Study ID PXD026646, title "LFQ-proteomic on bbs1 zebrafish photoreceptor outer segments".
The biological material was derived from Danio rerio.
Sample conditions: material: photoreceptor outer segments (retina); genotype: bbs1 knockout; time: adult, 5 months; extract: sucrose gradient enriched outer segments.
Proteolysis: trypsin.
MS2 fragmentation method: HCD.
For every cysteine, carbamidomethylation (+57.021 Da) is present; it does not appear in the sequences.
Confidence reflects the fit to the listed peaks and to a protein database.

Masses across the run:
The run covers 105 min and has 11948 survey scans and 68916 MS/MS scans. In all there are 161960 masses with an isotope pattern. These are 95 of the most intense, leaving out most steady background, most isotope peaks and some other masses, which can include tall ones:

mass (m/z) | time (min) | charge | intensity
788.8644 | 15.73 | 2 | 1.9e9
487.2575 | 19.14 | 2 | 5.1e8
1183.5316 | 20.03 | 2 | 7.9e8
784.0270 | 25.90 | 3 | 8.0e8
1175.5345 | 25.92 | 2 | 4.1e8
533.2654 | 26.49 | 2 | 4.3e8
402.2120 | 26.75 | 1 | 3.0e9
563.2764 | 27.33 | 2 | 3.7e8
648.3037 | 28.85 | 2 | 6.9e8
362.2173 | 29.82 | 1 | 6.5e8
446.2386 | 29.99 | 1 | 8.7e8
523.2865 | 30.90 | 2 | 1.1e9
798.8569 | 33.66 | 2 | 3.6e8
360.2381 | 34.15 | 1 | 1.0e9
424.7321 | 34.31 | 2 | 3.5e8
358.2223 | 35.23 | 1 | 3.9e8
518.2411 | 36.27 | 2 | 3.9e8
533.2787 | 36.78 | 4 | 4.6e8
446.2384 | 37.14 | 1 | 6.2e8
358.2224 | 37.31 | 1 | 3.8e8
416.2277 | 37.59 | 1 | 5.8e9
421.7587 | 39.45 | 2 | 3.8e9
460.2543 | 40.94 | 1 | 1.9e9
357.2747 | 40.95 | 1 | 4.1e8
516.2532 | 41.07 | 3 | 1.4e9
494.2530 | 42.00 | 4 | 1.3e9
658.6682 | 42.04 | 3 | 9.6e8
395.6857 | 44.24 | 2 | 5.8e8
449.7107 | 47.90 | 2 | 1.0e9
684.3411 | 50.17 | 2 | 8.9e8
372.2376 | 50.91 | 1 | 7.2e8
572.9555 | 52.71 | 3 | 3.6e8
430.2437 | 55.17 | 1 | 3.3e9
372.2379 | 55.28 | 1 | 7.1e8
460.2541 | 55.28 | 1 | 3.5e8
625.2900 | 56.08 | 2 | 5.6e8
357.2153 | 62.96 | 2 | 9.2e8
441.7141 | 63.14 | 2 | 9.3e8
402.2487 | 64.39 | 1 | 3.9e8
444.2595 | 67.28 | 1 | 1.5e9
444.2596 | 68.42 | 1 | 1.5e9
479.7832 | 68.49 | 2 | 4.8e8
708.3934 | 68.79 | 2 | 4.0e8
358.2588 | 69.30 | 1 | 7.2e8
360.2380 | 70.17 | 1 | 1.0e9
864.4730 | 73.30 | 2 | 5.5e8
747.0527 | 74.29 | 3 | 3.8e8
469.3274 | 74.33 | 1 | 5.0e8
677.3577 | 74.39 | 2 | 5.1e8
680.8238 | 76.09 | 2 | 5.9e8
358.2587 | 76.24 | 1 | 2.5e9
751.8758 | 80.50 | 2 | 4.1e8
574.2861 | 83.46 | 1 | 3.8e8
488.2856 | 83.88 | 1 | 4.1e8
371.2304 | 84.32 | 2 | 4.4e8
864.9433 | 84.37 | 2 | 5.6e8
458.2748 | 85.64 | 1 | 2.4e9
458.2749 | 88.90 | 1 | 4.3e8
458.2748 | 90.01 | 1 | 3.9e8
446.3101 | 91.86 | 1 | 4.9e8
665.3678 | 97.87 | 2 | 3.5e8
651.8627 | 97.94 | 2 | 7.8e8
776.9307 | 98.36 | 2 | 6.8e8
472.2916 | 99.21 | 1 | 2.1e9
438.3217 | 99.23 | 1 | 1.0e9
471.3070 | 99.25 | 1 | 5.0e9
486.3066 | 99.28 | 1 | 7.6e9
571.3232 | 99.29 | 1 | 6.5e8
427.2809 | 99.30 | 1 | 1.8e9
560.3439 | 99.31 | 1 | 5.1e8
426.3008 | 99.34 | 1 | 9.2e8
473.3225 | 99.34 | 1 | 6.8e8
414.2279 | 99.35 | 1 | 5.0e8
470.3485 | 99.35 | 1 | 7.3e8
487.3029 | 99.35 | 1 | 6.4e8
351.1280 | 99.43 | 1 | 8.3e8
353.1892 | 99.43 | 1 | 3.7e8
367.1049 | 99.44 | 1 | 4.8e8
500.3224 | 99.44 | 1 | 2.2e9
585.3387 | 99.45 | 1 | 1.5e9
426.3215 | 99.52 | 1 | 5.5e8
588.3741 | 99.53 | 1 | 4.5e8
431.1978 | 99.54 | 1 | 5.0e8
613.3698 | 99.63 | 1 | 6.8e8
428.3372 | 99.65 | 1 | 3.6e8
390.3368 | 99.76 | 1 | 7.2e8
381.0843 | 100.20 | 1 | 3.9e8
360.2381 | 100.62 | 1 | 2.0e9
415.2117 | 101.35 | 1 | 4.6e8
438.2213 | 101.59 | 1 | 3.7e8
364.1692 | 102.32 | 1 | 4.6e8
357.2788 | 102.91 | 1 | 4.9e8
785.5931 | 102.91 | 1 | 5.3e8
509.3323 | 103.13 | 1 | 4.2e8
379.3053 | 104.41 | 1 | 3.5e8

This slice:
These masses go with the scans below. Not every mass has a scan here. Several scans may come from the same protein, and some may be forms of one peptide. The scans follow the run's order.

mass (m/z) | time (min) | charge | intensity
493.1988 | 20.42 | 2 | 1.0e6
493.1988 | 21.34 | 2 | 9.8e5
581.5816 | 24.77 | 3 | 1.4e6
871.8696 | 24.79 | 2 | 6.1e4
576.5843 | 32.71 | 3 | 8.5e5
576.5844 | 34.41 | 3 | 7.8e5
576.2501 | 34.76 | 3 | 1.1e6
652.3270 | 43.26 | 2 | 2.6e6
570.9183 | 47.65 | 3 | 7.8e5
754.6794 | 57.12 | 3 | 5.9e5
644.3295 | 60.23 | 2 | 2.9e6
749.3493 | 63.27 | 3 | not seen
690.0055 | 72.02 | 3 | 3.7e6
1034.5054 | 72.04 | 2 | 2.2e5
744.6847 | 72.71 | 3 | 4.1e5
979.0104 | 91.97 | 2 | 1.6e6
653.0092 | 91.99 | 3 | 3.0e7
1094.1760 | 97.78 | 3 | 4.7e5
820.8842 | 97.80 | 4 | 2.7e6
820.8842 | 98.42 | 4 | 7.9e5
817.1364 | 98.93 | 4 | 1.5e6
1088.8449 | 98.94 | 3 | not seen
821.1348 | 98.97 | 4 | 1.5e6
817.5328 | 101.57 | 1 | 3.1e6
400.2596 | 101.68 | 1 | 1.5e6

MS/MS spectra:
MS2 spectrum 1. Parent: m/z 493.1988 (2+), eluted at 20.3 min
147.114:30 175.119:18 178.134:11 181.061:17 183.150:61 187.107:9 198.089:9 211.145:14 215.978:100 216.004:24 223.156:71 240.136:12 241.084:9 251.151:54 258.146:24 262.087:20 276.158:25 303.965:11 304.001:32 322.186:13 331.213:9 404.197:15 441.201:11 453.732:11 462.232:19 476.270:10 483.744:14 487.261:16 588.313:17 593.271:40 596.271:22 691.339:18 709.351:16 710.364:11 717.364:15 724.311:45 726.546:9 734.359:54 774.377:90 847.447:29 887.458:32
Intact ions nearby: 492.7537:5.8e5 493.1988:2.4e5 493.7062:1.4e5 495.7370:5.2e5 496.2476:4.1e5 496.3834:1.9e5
Peptide candidates:
- NM(+15.99)MMESAR	90%
Source protein: ES1 protein, mitochondrial (es1, Q90257)
Fragment ions:
175.119: y1
198.089: b2-CH4SO
262.087: b2
462.232: y4
593.271: y5
724.311: y6
Likely also present: HIEESIEK [z=2] - y1 147.114, b2 251.151, y2 276.158, y4 476.270, b5 596.271, b6 709.351, y6 734.359

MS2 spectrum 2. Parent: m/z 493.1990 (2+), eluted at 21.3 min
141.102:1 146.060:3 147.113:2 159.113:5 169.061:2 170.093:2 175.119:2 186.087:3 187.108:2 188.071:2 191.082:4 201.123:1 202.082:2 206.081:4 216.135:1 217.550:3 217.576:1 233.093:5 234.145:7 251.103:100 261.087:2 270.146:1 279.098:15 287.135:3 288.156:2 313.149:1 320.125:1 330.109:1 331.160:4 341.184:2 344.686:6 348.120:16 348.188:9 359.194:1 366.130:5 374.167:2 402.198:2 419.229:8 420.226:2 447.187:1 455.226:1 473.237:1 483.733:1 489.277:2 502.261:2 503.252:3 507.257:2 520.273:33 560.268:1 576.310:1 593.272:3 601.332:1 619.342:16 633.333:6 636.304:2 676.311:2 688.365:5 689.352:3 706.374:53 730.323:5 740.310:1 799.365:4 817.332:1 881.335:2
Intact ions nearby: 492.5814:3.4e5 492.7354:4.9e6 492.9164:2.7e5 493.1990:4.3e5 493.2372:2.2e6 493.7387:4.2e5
Peptide candidates:
- NMM(+15.99)MESAR	80%
- NMMM(+15.99)ESAR	5%
These differ only in where the modification sits.
Source protein: ES1 protein, mitochondrial (es1, Q90257)
Fragment ions (top candidate):
175.119: y1
593.272: y5
676.311: y6-CH4SO
740.310: y6
Likely also present: DYSVTANSK [z=2] - y1 147.113, y2 234.145, b2 279.098, y3 348.188, b3 366.130, y5 520.273, y6 619.342, y7 706.374

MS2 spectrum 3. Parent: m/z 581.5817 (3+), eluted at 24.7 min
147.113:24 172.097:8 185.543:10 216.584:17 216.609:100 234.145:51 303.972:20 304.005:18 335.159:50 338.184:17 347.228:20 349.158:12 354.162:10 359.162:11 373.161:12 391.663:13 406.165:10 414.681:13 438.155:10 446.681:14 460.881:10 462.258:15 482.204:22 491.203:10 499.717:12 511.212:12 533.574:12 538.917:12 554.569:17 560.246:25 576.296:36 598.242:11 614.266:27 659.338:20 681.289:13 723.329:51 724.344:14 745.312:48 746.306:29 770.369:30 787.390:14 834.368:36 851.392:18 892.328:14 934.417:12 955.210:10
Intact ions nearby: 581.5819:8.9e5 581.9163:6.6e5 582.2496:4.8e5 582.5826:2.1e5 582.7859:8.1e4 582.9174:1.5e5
Peptide candidates:
- FSHGQGMM(+15.99)QM(+15.99)NDLSK	98%
Source protein: ES1 protein, mitochondrial (es1, Q90257)
Fragment ions:
147.113: y1
234.145: y2
347.228: y3
354.162: b3-H2O
373.161: b7 2+
438.155: b8-NH3 2+
446.681: b8 2+
462.258: y4
491.203: y8-NH3 2+
499.717: y8 2+
560.246: prec-CH4SO 3+
576.296: y5
614.266: b6
659.338: y6-CH4SO
723.329: y6
745.312: b7
746.306: b13-H2O 2+
787.390: y7-CH4SO
834.368: y7-NH3
851.392: y7
892.328: b8

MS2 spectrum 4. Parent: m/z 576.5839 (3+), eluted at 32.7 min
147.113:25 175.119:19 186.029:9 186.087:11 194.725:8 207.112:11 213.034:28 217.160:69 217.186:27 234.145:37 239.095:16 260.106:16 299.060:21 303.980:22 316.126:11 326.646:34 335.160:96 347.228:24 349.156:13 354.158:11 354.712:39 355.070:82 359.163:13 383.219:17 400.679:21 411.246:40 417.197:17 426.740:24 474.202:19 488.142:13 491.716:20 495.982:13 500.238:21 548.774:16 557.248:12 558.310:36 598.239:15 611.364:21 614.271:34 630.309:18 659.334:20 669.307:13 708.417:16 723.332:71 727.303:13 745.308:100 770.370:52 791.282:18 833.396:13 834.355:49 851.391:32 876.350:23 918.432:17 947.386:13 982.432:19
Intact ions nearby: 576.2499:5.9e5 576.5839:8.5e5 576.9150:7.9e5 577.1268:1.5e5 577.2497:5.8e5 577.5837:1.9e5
Peptide candidates:
- FSHGQGMMQM(+15.99)NDLSK selected as M+1	99%
Source protein: ES1 protein, mitochondrial (es1, Q90257)
Fragment ions:
147.113: y1
207.112: a2
234.145: y2
347.228: y3
354.158: b3-H2O
417.197: y7-H2O 2+
491.716: y8 2+
557.248: b5
614.271: b6
659.334: y6-CH4SO
723.332: y6
727.303: b7-H2O
745.308: b7
851.391: y7
876.350: b8
918.432: y8-CH4SO
982.432: y8

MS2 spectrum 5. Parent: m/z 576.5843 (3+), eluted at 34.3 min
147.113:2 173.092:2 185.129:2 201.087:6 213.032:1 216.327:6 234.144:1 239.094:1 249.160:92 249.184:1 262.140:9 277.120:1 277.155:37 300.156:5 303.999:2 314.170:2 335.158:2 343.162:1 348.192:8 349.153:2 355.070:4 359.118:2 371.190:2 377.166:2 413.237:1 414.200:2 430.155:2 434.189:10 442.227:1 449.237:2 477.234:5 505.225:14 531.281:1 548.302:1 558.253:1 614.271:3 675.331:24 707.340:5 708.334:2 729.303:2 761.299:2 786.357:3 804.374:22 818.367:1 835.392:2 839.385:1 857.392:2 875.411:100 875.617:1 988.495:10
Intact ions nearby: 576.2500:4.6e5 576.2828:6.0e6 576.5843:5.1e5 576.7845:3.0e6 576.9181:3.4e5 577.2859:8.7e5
Peptide candidates:
- FSHGQGM(+15.99)MQMNDLSK selected as M+1	80%
- FSHGQGMM(+15.99)QMNDLSK selected as M+1	10%
These differ only in where the modification sits.
Source protein: ES1 protein, mitochondrial (es1, Q90257)
Fragment ions (top candidate):
147.113: y1
234.144: y2
614.271: b6
707.340: y6
761.299: b7
818.367: y7-NH3
835.392: y7

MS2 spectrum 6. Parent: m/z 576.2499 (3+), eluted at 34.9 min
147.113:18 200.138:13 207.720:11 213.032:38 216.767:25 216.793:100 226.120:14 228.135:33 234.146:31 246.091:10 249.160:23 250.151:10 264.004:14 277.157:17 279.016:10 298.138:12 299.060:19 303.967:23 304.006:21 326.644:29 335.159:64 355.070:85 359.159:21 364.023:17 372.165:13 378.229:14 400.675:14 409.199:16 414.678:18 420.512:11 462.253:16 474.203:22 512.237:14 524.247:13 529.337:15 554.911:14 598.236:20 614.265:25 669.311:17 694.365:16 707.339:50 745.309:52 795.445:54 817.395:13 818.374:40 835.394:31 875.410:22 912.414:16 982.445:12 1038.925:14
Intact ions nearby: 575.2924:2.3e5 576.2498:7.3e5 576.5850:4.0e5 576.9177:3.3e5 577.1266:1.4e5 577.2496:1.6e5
Relative to scan 3, the neutral mass is about 16.00 Da lighter. The peaks in common include scan 3's b6, b7, y1, y2 and y4. Shifted by that mass: scan 3's y6 to 707.339, y7 to 835.394.
Peptide candidates:
- FSHGQGMM(+15.99)QMNDLSK	98%
Source protein: ES1 protein, mitochondrial (es1, Q90257)
Fragment ions:
147.113: y1
234.146: y2
372.165: b3
409.199: y7-H2O 2+
462.253: y4
474.203: int. MNDL
614.265: b6
707.339: y6
745.309: b7
817.395: y7-H2O
818.374: y7-NH3
835.394: y7
982.445: y8

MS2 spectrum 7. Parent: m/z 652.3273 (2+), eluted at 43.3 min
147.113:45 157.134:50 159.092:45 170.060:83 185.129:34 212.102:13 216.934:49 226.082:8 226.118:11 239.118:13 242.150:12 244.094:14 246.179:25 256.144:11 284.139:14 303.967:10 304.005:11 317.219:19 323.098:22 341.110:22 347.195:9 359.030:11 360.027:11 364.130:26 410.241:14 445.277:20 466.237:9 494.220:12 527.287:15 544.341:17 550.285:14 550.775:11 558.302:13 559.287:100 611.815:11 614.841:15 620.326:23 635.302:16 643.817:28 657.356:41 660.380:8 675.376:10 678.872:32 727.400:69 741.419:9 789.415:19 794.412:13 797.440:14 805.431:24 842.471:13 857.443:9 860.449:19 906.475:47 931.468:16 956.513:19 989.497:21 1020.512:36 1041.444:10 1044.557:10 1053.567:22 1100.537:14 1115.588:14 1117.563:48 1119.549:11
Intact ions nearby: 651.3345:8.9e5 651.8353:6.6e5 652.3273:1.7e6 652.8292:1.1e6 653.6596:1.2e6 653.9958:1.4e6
Peptide candidates:
- WPNTNM(+15.99)VQAVK	99%
Source protein: ES1 protein, mitochondrial (es1, Q90257)
Fragment ions:
147.113: y1
159.092: imm(W)
246.179: y2
256.144: a2
284.139: b2
317.219: y3
445.277: y4
527.287: y10-CH4SO 2+
544.341: y5
550.285: y10-H2O 2+
550.775: y10-NH3 2+
559.287: y10 2+
620.326: prec-CH4SO 2+
643.817: prec-NH3 2+
805.431: y7
842.471: y8-CH4SO
906.475: y8
956.513: y9-CH4SO
1020.512: y9
1041.444: b9-NH3
1053.567: y10-CH4SO
1100.537: y10-NH3
1117.563: y10

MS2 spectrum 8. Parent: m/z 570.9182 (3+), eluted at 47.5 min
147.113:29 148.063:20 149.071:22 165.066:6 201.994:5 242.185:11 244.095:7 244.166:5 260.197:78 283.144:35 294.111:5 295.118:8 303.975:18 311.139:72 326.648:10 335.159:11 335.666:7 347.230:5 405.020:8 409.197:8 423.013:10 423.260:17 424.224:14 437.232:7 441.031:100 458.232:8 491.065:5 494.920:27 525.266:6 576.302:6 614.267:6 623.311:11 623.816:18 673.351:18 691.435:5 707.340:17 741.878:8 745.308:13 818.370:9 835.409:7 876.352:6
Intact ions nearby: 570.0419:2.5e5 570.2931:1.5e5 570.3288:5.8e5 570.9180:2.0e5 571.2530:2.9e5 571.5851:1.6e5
Against scan 6, this peptide measures about 16.00 Da lighter. Recurring here: scan 6's b6, b7, y1, y6 and y7.
Peptide candidates:
- FSHGQGMMQMNDLSK	99%
Source protein: ES1 protein, mitochondrial (es1, Q90257)
Fragment ions:
147.113: y1
347.230: y3
409.197: y7-H2O 2+
576.302: y5
614.267: b6
707.340: y6
745.308: b7
818.370: y7-NH3
835.409: y7
876.352: b8

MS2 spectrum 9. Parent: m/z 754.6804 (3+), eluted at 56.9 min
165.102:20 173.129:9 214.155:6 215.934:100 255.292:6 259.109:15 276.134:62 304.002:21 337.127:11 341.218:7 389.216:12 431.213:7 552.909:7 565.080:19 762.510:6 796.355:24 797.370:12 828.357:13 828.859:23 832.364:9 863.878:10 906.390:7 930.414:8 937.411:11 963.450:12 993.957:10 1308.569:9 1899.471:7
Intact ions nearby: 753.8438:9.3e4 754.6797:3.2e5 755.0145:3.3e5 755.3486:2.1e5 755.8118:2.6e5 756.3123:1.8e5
Peptide candidates:
- FQIFAPNQQQM(+15.99)HVMDHM(+15.99)K	50%
- FQIFAPNQQQMHVM(+15.99)DHM(+15.99)K	30%
- FQIFAPNQQQM(+15.99)HVM(+15.99)DHMK	10%
These differ only in where the modification sits.
Source protein: ES1 protein, mitochondrial (es1, Q90257)
Fragment ions (top candidate):
259.109: b2-NH3
276.134: b2
389.216: b3
796.355: y13-CH4SO 2+
828.357: y13 2+
828.859: y13 2+ isotope
863.878: y14 2+
937.411: y15 2+
993.957: y16 2+

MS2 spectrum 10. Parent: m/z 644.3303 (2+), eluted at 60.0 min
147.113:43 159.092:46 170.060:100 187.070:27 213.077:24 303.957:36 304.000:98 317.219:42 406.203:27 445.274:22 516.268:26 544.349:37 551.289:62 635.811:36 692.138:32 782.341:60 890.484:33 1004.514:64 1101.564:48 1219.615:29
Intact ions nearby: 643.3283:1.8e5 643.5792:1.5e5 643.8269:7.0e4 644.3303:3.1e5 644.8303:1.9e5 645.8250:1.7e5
Compared with scan 7, the neutral mass is about 15.99 Da lighter. Recurring here: that scan's y1, y3, y4 and y5. Moved by the same mass, divided by the ion's charge: that scan's y8 to 890.484, y9 to 1004.514, y10 to 1101.564, y10 2+ to 551.289.
Peptide candidates:
- WPNTNMVQAVK	99%
Source protein: ES1 protein, mitochondrial (es1, Q90257)
Fragment ions:
147.113: y1
159.092: imm(W)
317.219: y3
445.274: y4
544.349: y5
551.289: y10 2+
635.811: prec-NH3 2+
890.484: y8
1004.514: y9
1101.564: y10

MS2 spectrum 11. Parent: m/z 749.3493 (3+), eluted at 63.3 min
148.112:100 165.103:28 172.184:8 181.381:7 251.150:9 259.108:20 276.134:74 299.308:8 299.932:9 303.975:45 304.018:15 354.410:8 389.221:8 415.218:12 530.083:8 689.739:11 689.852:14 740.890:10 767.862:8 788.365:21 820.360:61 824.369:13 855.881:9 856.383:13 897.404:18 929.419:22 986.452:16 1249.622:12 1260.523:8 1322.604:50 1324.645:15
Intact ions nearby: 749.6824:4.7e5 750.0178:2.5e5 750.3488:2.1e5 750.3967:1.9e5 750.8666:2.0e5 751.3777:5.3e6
Peptide candidates:
- FQIFAPNQQQM(+15.99)HVMDHMK	85%
Source protein: ES1 protein, mitochondrial (es1, Q90257)
Fragment ions:
259.108: b2-NH3
276.134: b2
389.221: b3
415.218: y3
788.365: y13-CH4SO 2+
820.360: y13 2+
855.881: y14 2+
856.383: y14 2+ isotope
897.404: y7
929.419: y15 2+

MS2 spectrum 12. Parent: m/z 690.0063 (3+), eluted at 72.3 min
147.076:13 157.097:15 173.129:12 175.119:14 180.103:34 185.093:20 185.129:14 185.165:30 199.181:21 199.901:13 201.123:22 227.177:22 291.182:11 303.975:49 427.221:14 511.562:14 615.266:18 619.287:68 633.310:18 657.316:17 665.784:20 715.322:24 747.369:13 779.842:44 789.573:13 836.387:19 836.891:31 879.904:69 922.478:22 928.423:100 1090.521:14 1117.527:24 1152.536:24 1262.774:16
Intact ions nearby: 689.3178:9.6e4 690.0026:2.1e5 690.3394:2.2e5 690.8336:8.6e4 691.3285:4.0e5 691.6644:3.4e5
Peptide candidates:
- VLPSLEVTMGYERDESSR	90%
Source protein: ES1 protein, mitochondrial (es1, Q90257)
Fragment ions:
175.119: y1
185.165: a2
427.221: int. PSLE
615.266: y10 2+
619.287: y16 3+
665.784: y11 2+
715.322: y12 2+
779.842: y13 2+
836.387: y14 2+
836.891: y14 2+ isotope
879.904: y15 2+
928.423: y16 2+

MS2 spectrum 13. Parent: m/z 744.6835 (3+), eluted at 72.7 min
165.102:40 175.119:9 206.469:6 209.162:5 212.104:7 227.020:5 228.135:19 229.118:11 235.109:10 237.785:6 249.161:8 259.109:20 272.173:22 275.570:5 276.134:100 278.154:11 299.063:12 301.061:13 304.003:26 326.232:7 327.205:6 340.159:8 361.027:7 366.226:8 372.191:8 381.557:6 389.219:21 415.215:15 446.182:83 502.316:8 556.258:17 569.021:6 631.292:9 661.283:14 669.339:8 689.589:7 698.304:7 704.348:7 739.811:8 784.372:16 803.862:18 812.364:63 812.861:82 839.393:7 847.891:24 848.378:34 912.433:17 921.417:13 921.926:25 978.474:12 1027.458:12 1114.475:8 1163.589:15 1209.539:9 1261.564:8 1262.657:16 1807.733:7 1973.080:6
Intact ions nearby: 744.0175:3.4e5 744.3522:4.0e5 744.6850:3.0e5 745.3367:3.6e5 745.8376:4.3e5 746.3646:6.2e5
Peptide candidates:
- FQIFAPNQQQMHVMDHMK selected as M+2	85%
Source protein: ES1 protein, mitochondrial (es1, Q90257)
Fragment ions:
259.109: b2-NH3
276.134: b2
278.154: y2
372.191: b3-NH3
389.219: b3
415.215: y3
661.283: y5
698.304: y11-NH3 2+
803.862: y13-NH3 2+
812.364: y13 2+
812.861: y13 2+ isotope
847.891: y14 2+
921.417: y15 2+
921.926: y15 2+ isotope

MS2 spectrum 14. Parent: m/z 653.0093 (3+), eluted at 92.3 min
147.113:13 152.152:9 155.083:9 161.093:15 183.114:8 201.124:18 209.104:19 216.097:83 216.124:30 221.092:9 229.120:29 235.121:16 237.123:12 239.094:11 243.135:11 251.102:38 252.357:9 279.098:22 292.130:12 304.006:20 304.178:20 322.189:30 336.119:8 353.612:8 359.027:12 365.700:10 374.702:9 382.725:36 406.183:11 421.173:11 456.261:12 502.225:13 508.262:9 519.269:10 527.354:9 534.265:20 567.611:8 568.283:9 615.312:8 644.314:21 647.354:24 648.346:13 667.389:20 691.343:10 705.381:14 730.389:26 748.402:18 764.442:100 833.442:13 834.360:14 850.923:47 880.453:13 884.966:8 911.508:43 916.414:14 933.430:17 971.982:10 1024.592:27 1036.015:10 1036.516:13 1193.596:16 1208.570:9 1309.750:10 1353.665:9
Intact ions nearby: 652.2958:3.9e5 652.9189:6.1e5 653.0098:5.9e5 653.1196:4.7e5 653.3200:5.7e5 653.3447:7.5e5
Peptide candidates:
- LDANSFDAVIFPGGHGIVK	90%
Source protein: ES1 protein, mitochondrial (es1, Q90257)
Fragment ions:
147.113: y1
201.124: a2
229.120: b2
382.725: y8 2+
406.183: int. PGGHG
421.173: int. SFDA
456.261: y9 2+
519.269: int. PGGHGI
615.312: y18 3+
667.389: y7
764.442: y8
834.360: b8
911.508: y9
916.414: b9-NH3
933.430: b9
1024.592: y10
1193.596: b11
Likely also present: HALPDLTYDYGALEPHICAEIMQLHHSK [z=5] - b2 209.104, b3 322.189, y4 508.262, b5 534.265, b6 647.354, b7 748.402

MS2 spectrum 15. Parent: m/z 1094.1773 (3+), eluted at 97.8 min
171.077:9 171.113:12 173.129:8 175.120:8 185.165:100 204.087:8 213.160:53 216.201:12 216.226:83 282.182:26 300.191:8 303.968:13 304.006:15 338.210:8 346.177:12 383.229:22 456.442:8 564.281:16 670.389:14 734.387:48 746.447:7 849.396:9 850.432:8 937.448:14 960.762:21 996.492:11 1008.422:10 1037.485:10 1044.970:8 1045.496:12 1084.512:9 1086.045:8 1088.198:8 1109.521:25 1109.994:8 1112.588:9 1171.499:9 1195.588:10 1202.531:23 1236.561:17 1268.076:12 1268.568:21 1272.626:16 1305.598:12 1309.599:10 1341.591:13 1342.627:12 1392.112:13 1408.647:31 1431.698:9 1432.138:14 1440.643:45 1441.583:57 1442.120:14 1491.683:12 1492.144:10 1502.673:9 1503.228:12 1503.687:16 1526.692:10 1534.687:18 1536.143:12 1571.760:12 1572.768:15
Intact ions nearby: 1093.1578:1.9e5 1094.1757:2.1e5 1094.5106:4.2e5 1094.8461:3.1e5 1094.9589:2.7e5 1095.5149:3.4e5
Peptide candidates:
- VISTPTFMWETDYHYHYIFDGIGNM(+15.99)VK	99%
Source protein: ES1 protein, mitochondrial (es1, Q90257)
Fragment ions:
171.113: int. GI
185.165: a2
213.160: b2
282.182: b3-H2O
300.191: b3
346.177: int. PTF
383.229: b4-H2O
564.281: y5
670.389: y7-CH4SO
734.387: y7
996.492: y9
1044.970: y17 2+
1202.531: y19 2+
1268.076: y20 2+
1268.568: y20 2+ isotope
1272.626: y11
1309.599: y21-CH4SO 2+
1341.591: y21 2+
1392.112: y22 2+
1408.647: b12
1432.138: y23-NH3 2+
1440.643: y23 2+
1534.687: y25 2+
1572.768: y13

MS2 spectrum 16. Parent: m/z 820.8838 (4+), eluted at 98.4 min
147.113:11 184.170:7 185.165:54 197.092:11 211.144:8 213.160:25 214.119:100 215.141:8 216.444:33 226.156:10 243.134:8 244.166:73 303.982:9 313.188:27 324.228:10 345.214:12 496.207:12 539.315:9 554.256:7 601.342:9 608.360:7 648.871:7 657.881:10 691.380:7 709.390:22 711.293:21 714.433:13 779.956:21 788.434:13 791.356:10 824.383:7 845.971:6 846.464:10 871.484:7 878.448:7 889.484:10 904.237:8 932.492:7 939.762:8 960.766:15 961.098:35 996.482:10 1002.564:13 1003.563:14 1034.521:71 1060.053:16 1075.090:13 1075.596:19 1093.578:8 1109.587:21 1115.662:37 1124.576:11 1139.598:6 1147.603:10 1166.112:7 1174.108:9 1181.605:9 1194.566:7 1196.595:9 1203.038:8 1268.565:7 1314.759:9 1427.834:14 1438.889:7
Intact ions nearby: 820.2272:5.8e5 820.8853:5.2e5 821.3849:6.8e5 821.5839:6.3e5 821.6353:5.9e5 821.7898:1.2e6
Peptide candidates:
- VISTPTFMWETDYHYHYIFDGIGNM(+15.99)VK	45%
- VISTPTFM(+15.99)WETDYHYHYIFDGIGNMVK	10%
These differ only in where the modification sits.
Source protein: ES1 protein, mitochondrial (es1, Q90257), if the peptide is right
Fragment ions (top candidate):
147.113: y1
185.165: a2
213.160: b2
960.766: y23 3+
961.098: y23 3+ isotope
996.482: y9

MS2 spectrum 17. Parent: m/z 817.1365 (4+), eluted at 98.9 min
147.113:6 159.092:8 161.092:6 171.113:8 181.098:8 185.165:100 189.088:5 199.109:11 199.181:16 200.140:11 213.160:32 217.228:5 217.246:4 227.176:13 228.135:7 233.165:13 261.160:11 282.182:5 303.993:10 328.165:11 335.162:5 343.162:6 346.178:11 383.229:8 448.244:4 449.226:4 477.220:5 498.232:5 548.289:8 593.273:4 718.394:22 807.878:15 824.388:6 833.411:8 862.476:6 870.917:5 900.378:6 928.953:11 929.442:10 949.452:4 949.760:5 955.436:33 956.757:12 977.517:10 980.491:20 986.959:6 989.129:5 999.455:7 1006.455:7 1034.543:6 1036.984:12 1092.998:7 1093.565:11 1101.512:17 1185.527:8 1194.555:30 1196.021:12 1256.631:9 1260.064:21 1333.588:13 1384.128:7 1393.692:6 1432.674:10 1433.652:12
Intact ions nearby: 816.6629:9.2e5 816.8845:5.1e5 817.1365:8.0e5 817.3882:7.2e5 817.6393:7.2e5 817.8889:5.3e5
Peptide candidates:
- VISTPTFMWETDYHYHYIFDGIGNMVK selected as M+1	99%
Source protein: ES1 protein, mitochondrial (es1, Q90257)
Fragment ions:
147.113: y1
159.092: imm(W)
161.092: int. ST-CO
171.113: int. GI
181.098: int. TP-H2O
185.165: a2
189.088: int. ST
199.109: int. TP
213.160: b2
228.135: int. GIG
233.165: int. IF-CO
261.160: int. IF
282.182: b3-H2O
328.165: int. PTF-H2O
343.162: int. DGIG
346.178: int. PTF
383.229: b4-H2O
477.220: int. PTFM
548.289: y5
718.394: y7
833.411: y8
928.953: y15 2+
955.436: y23 3+
980.491: y9
989.129: y24 3+
1036.984: y17 2+
1092.998: y18-NH3 2+
1093.565: y10
1101.512: y18 2+
1185.527: y19-H2O 2+
1194.555: y19 2+
1256.631: y11
1260.064: y20 2+
1333.588: y21 2+
1384.128: y22 2+
1393.692: y12
1432.674: y23 2+

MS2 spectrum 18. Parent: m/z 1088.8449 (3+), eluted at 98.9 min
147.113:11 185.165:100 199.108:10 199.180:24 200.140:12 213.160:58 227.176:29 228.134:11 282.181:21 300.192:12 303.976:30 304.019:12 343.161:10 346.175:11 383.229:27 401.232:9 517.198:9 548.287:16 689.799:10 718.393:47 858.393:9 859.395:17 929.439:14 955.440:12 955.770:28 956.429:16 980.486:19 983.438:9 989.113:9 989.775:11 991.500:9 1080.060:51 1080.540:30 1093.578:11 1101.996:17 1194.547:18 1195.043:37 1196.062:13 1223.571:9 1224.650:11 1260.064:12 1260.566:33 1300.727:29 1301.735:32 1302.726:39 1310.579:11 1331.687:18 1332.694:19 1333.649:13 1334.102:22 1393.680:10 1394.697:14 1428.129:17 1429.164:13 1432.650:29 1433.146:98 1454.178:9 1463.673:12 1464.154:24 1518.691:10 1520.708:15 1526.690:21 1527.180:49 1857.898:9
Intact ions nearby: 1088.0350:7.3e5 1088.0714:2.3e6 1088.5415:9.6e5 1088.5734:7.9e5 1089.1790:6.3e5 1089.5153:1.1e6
Against scan 15, this peptide measures about 16.00 Da lighter. The peaks in common include that scan's b2 and b3. Shifted by that mass, divided by the ion's charge: that scan's y5 to 548.287, y7 to 718.393, y9 to 980.486, y19 2+ to 1194.547, y20 2+ to 1260.064.
Peptide candidates:
- VISTPTFMWETDYHYHYIFDGIGNMVK	90%
Source protein: ES1 protein, mitochondrial (es1, Q90257)
Fragment ions:
147.113: y1
185.165: a2
213.160: b2
228.134: int. GIG
282.181: b3-H2O
300.192: b3
343.161: int. DGIG
346.175: int. PTF
383.229: b4-H2O
548.287: y5
718.393: y7
980.486: y9
989.113: y24 3+
1093.578: y10
1194.547: y19 2+
1195.043: y19 2+ isotope
1260.064: y20 2+
1260.566: y20 2+ isotope
1432.650: y23 2+
1433.146: y23 2+ isotope
1526.690: y25 2+
1527.180: y25 2+ isotope

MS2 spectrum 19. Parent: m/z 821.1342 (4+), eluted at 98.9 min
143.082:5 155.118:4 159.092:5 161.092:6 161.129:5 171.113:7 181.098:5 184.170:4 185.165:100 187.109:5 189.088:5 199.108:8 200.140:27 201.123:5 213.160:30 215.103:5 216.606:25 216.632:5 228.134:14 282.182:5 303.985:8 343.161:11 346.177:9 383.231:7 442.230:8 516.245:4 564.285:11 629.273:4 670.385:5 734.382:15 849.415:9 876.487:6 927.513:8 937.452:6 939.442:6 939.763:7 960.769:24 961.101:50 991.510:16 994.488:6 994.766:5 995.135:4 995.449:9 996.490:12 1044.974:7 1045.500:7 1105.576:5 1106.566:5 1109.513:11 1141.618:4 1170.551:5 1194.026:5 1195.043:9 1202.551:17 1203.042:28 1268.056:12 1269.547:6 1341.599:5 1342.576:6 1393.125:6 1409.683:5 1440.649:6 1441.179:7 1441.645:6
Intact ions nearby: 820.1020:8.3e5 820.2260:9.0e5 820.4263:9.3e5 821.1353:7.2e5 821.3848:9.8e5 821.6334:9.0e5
Peptide candidates:
- VISTPTFMWETDYHYHYIFDGIGNM(+15.99)VK selected as M+1	90%
Source protein: ES1 protein, mitochondrial (es1, Q90257)
Fragment ions:
159.092: imm(W)
161.092: int. ST-CO
171.113: int. GI
181.098: int. TP-H2O
185.165: a2
189.088: int. ST
199.108: int. TP
201.123: int. IS
213.160: b2
228.134: int. GIG
282.182: b3-H2O
343.161: int. DGIG
346.177: int. PTF
383.231: b4-H2O
564.285: y5
734.382: y7
849.415: y8
960.769: y23 3+
961.101: y23 3+ isotope
996.490: y9
1044.974: y17 2+
1045.500: b9-H2O
1109.513: y18 2+
1170.551: y19-CH4SO 2+
1194.026: y19-NH3 2+
1202.551: y19 2+
1268.056: y20 2+
1341.599: y21 2+
1409.683: y12
1440.649: y23 2+

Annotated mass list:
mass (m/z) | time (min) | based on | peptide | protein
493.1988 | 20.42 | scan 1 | NM(+15.99)MMESAR | es1
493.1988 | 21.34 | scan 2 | NMM(+15.99)MESAR (site uncertain) | es1
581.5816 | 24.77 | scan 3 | FSHGQGMM(+15.99)QM(+15.99)NDLSK | es1
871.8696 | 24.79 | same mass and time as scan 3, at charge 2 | FSHGQGMM(+15.99)QM(+15.99)NDLSK | es1
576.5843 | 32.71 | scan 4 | FSHGQGMMQM(+15.99)NDLSK selected as M+1 | es1
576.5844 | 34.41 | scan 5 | FSHGQGM(+15.99)MQMNDLSK selected as M+1 (site uncertain) | es1
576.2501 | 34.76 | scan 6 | FSHGQGMM(+15.99)QMNDLSK | es1
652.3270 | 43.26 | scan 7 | WPNTNM(+15.99)VQAVK | es1
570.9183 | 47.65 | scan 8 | FSHGQGMMQMNDLSK | es1
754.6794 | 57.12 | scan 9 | FQIFAPNQQQM(+15.99)HVMDHM(+15.99)K (site uncertain) | es1
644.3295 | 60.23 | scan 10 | WPNTNMVQAVK | es1
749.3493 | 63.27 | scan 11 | FQIFAPNQQQM(+15.99)HVMDHMK | es1
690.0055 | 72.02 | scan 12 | VLPSLEVTMGYERDESSR | es1
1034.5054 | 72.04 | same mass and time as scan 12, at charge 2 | VLPSLEVTMGYERDESSR | es1
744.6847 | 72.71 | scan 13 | FQIFAPNQQQMHVMDHMK selected as M+2 | es1
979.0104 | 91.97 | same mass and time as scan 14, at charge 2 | LDANSFDAVIFPGGHGIVK | es1
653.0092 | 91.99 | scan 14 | LDANSFDAVIFPGGHGIVK | es1
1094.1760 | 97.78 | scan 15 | VISTPTFMWETDYHYHYIFDGIGNM(+15.99)VK | es1
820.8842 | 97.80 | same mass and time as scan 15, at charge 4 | VISTPTFMWETDYHYHYIFDGIGNM(+15.99)VK | es1
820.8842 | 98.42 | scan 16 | VISTPTFMWETDYHYHYIFDGIGNM(+15.99)VK (only a guess) | es1, if the peptide is right
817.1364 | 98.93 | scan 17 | VISTPTFMWETDYHYHYIFDGIGNMVK selected as M+1 | es1
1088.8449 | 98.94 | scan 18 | VISTPTFMWETDYHYHYIFDGIGNMVK | es1
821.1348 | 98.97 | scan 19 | VISTPTFMWETDYHYHYIFDGIGNM(+15.99)VK selected as M+1 | es1
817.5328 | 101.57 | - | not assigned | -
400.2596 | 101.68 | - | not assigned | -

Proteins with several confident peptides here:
- Scans 1, 2, 3, 4, 5, 6, 7, 8, 9, 10, 11, 12, 13, 14, 15, 17, 18 and 19: 7 peptides of ES1 protein, mitochondrial (es1, Q90257). These scans cover residues 70-87, 97-138, 183-200, 204-214 and 236-262 of its 270 residues. Scan 16 may belong here too.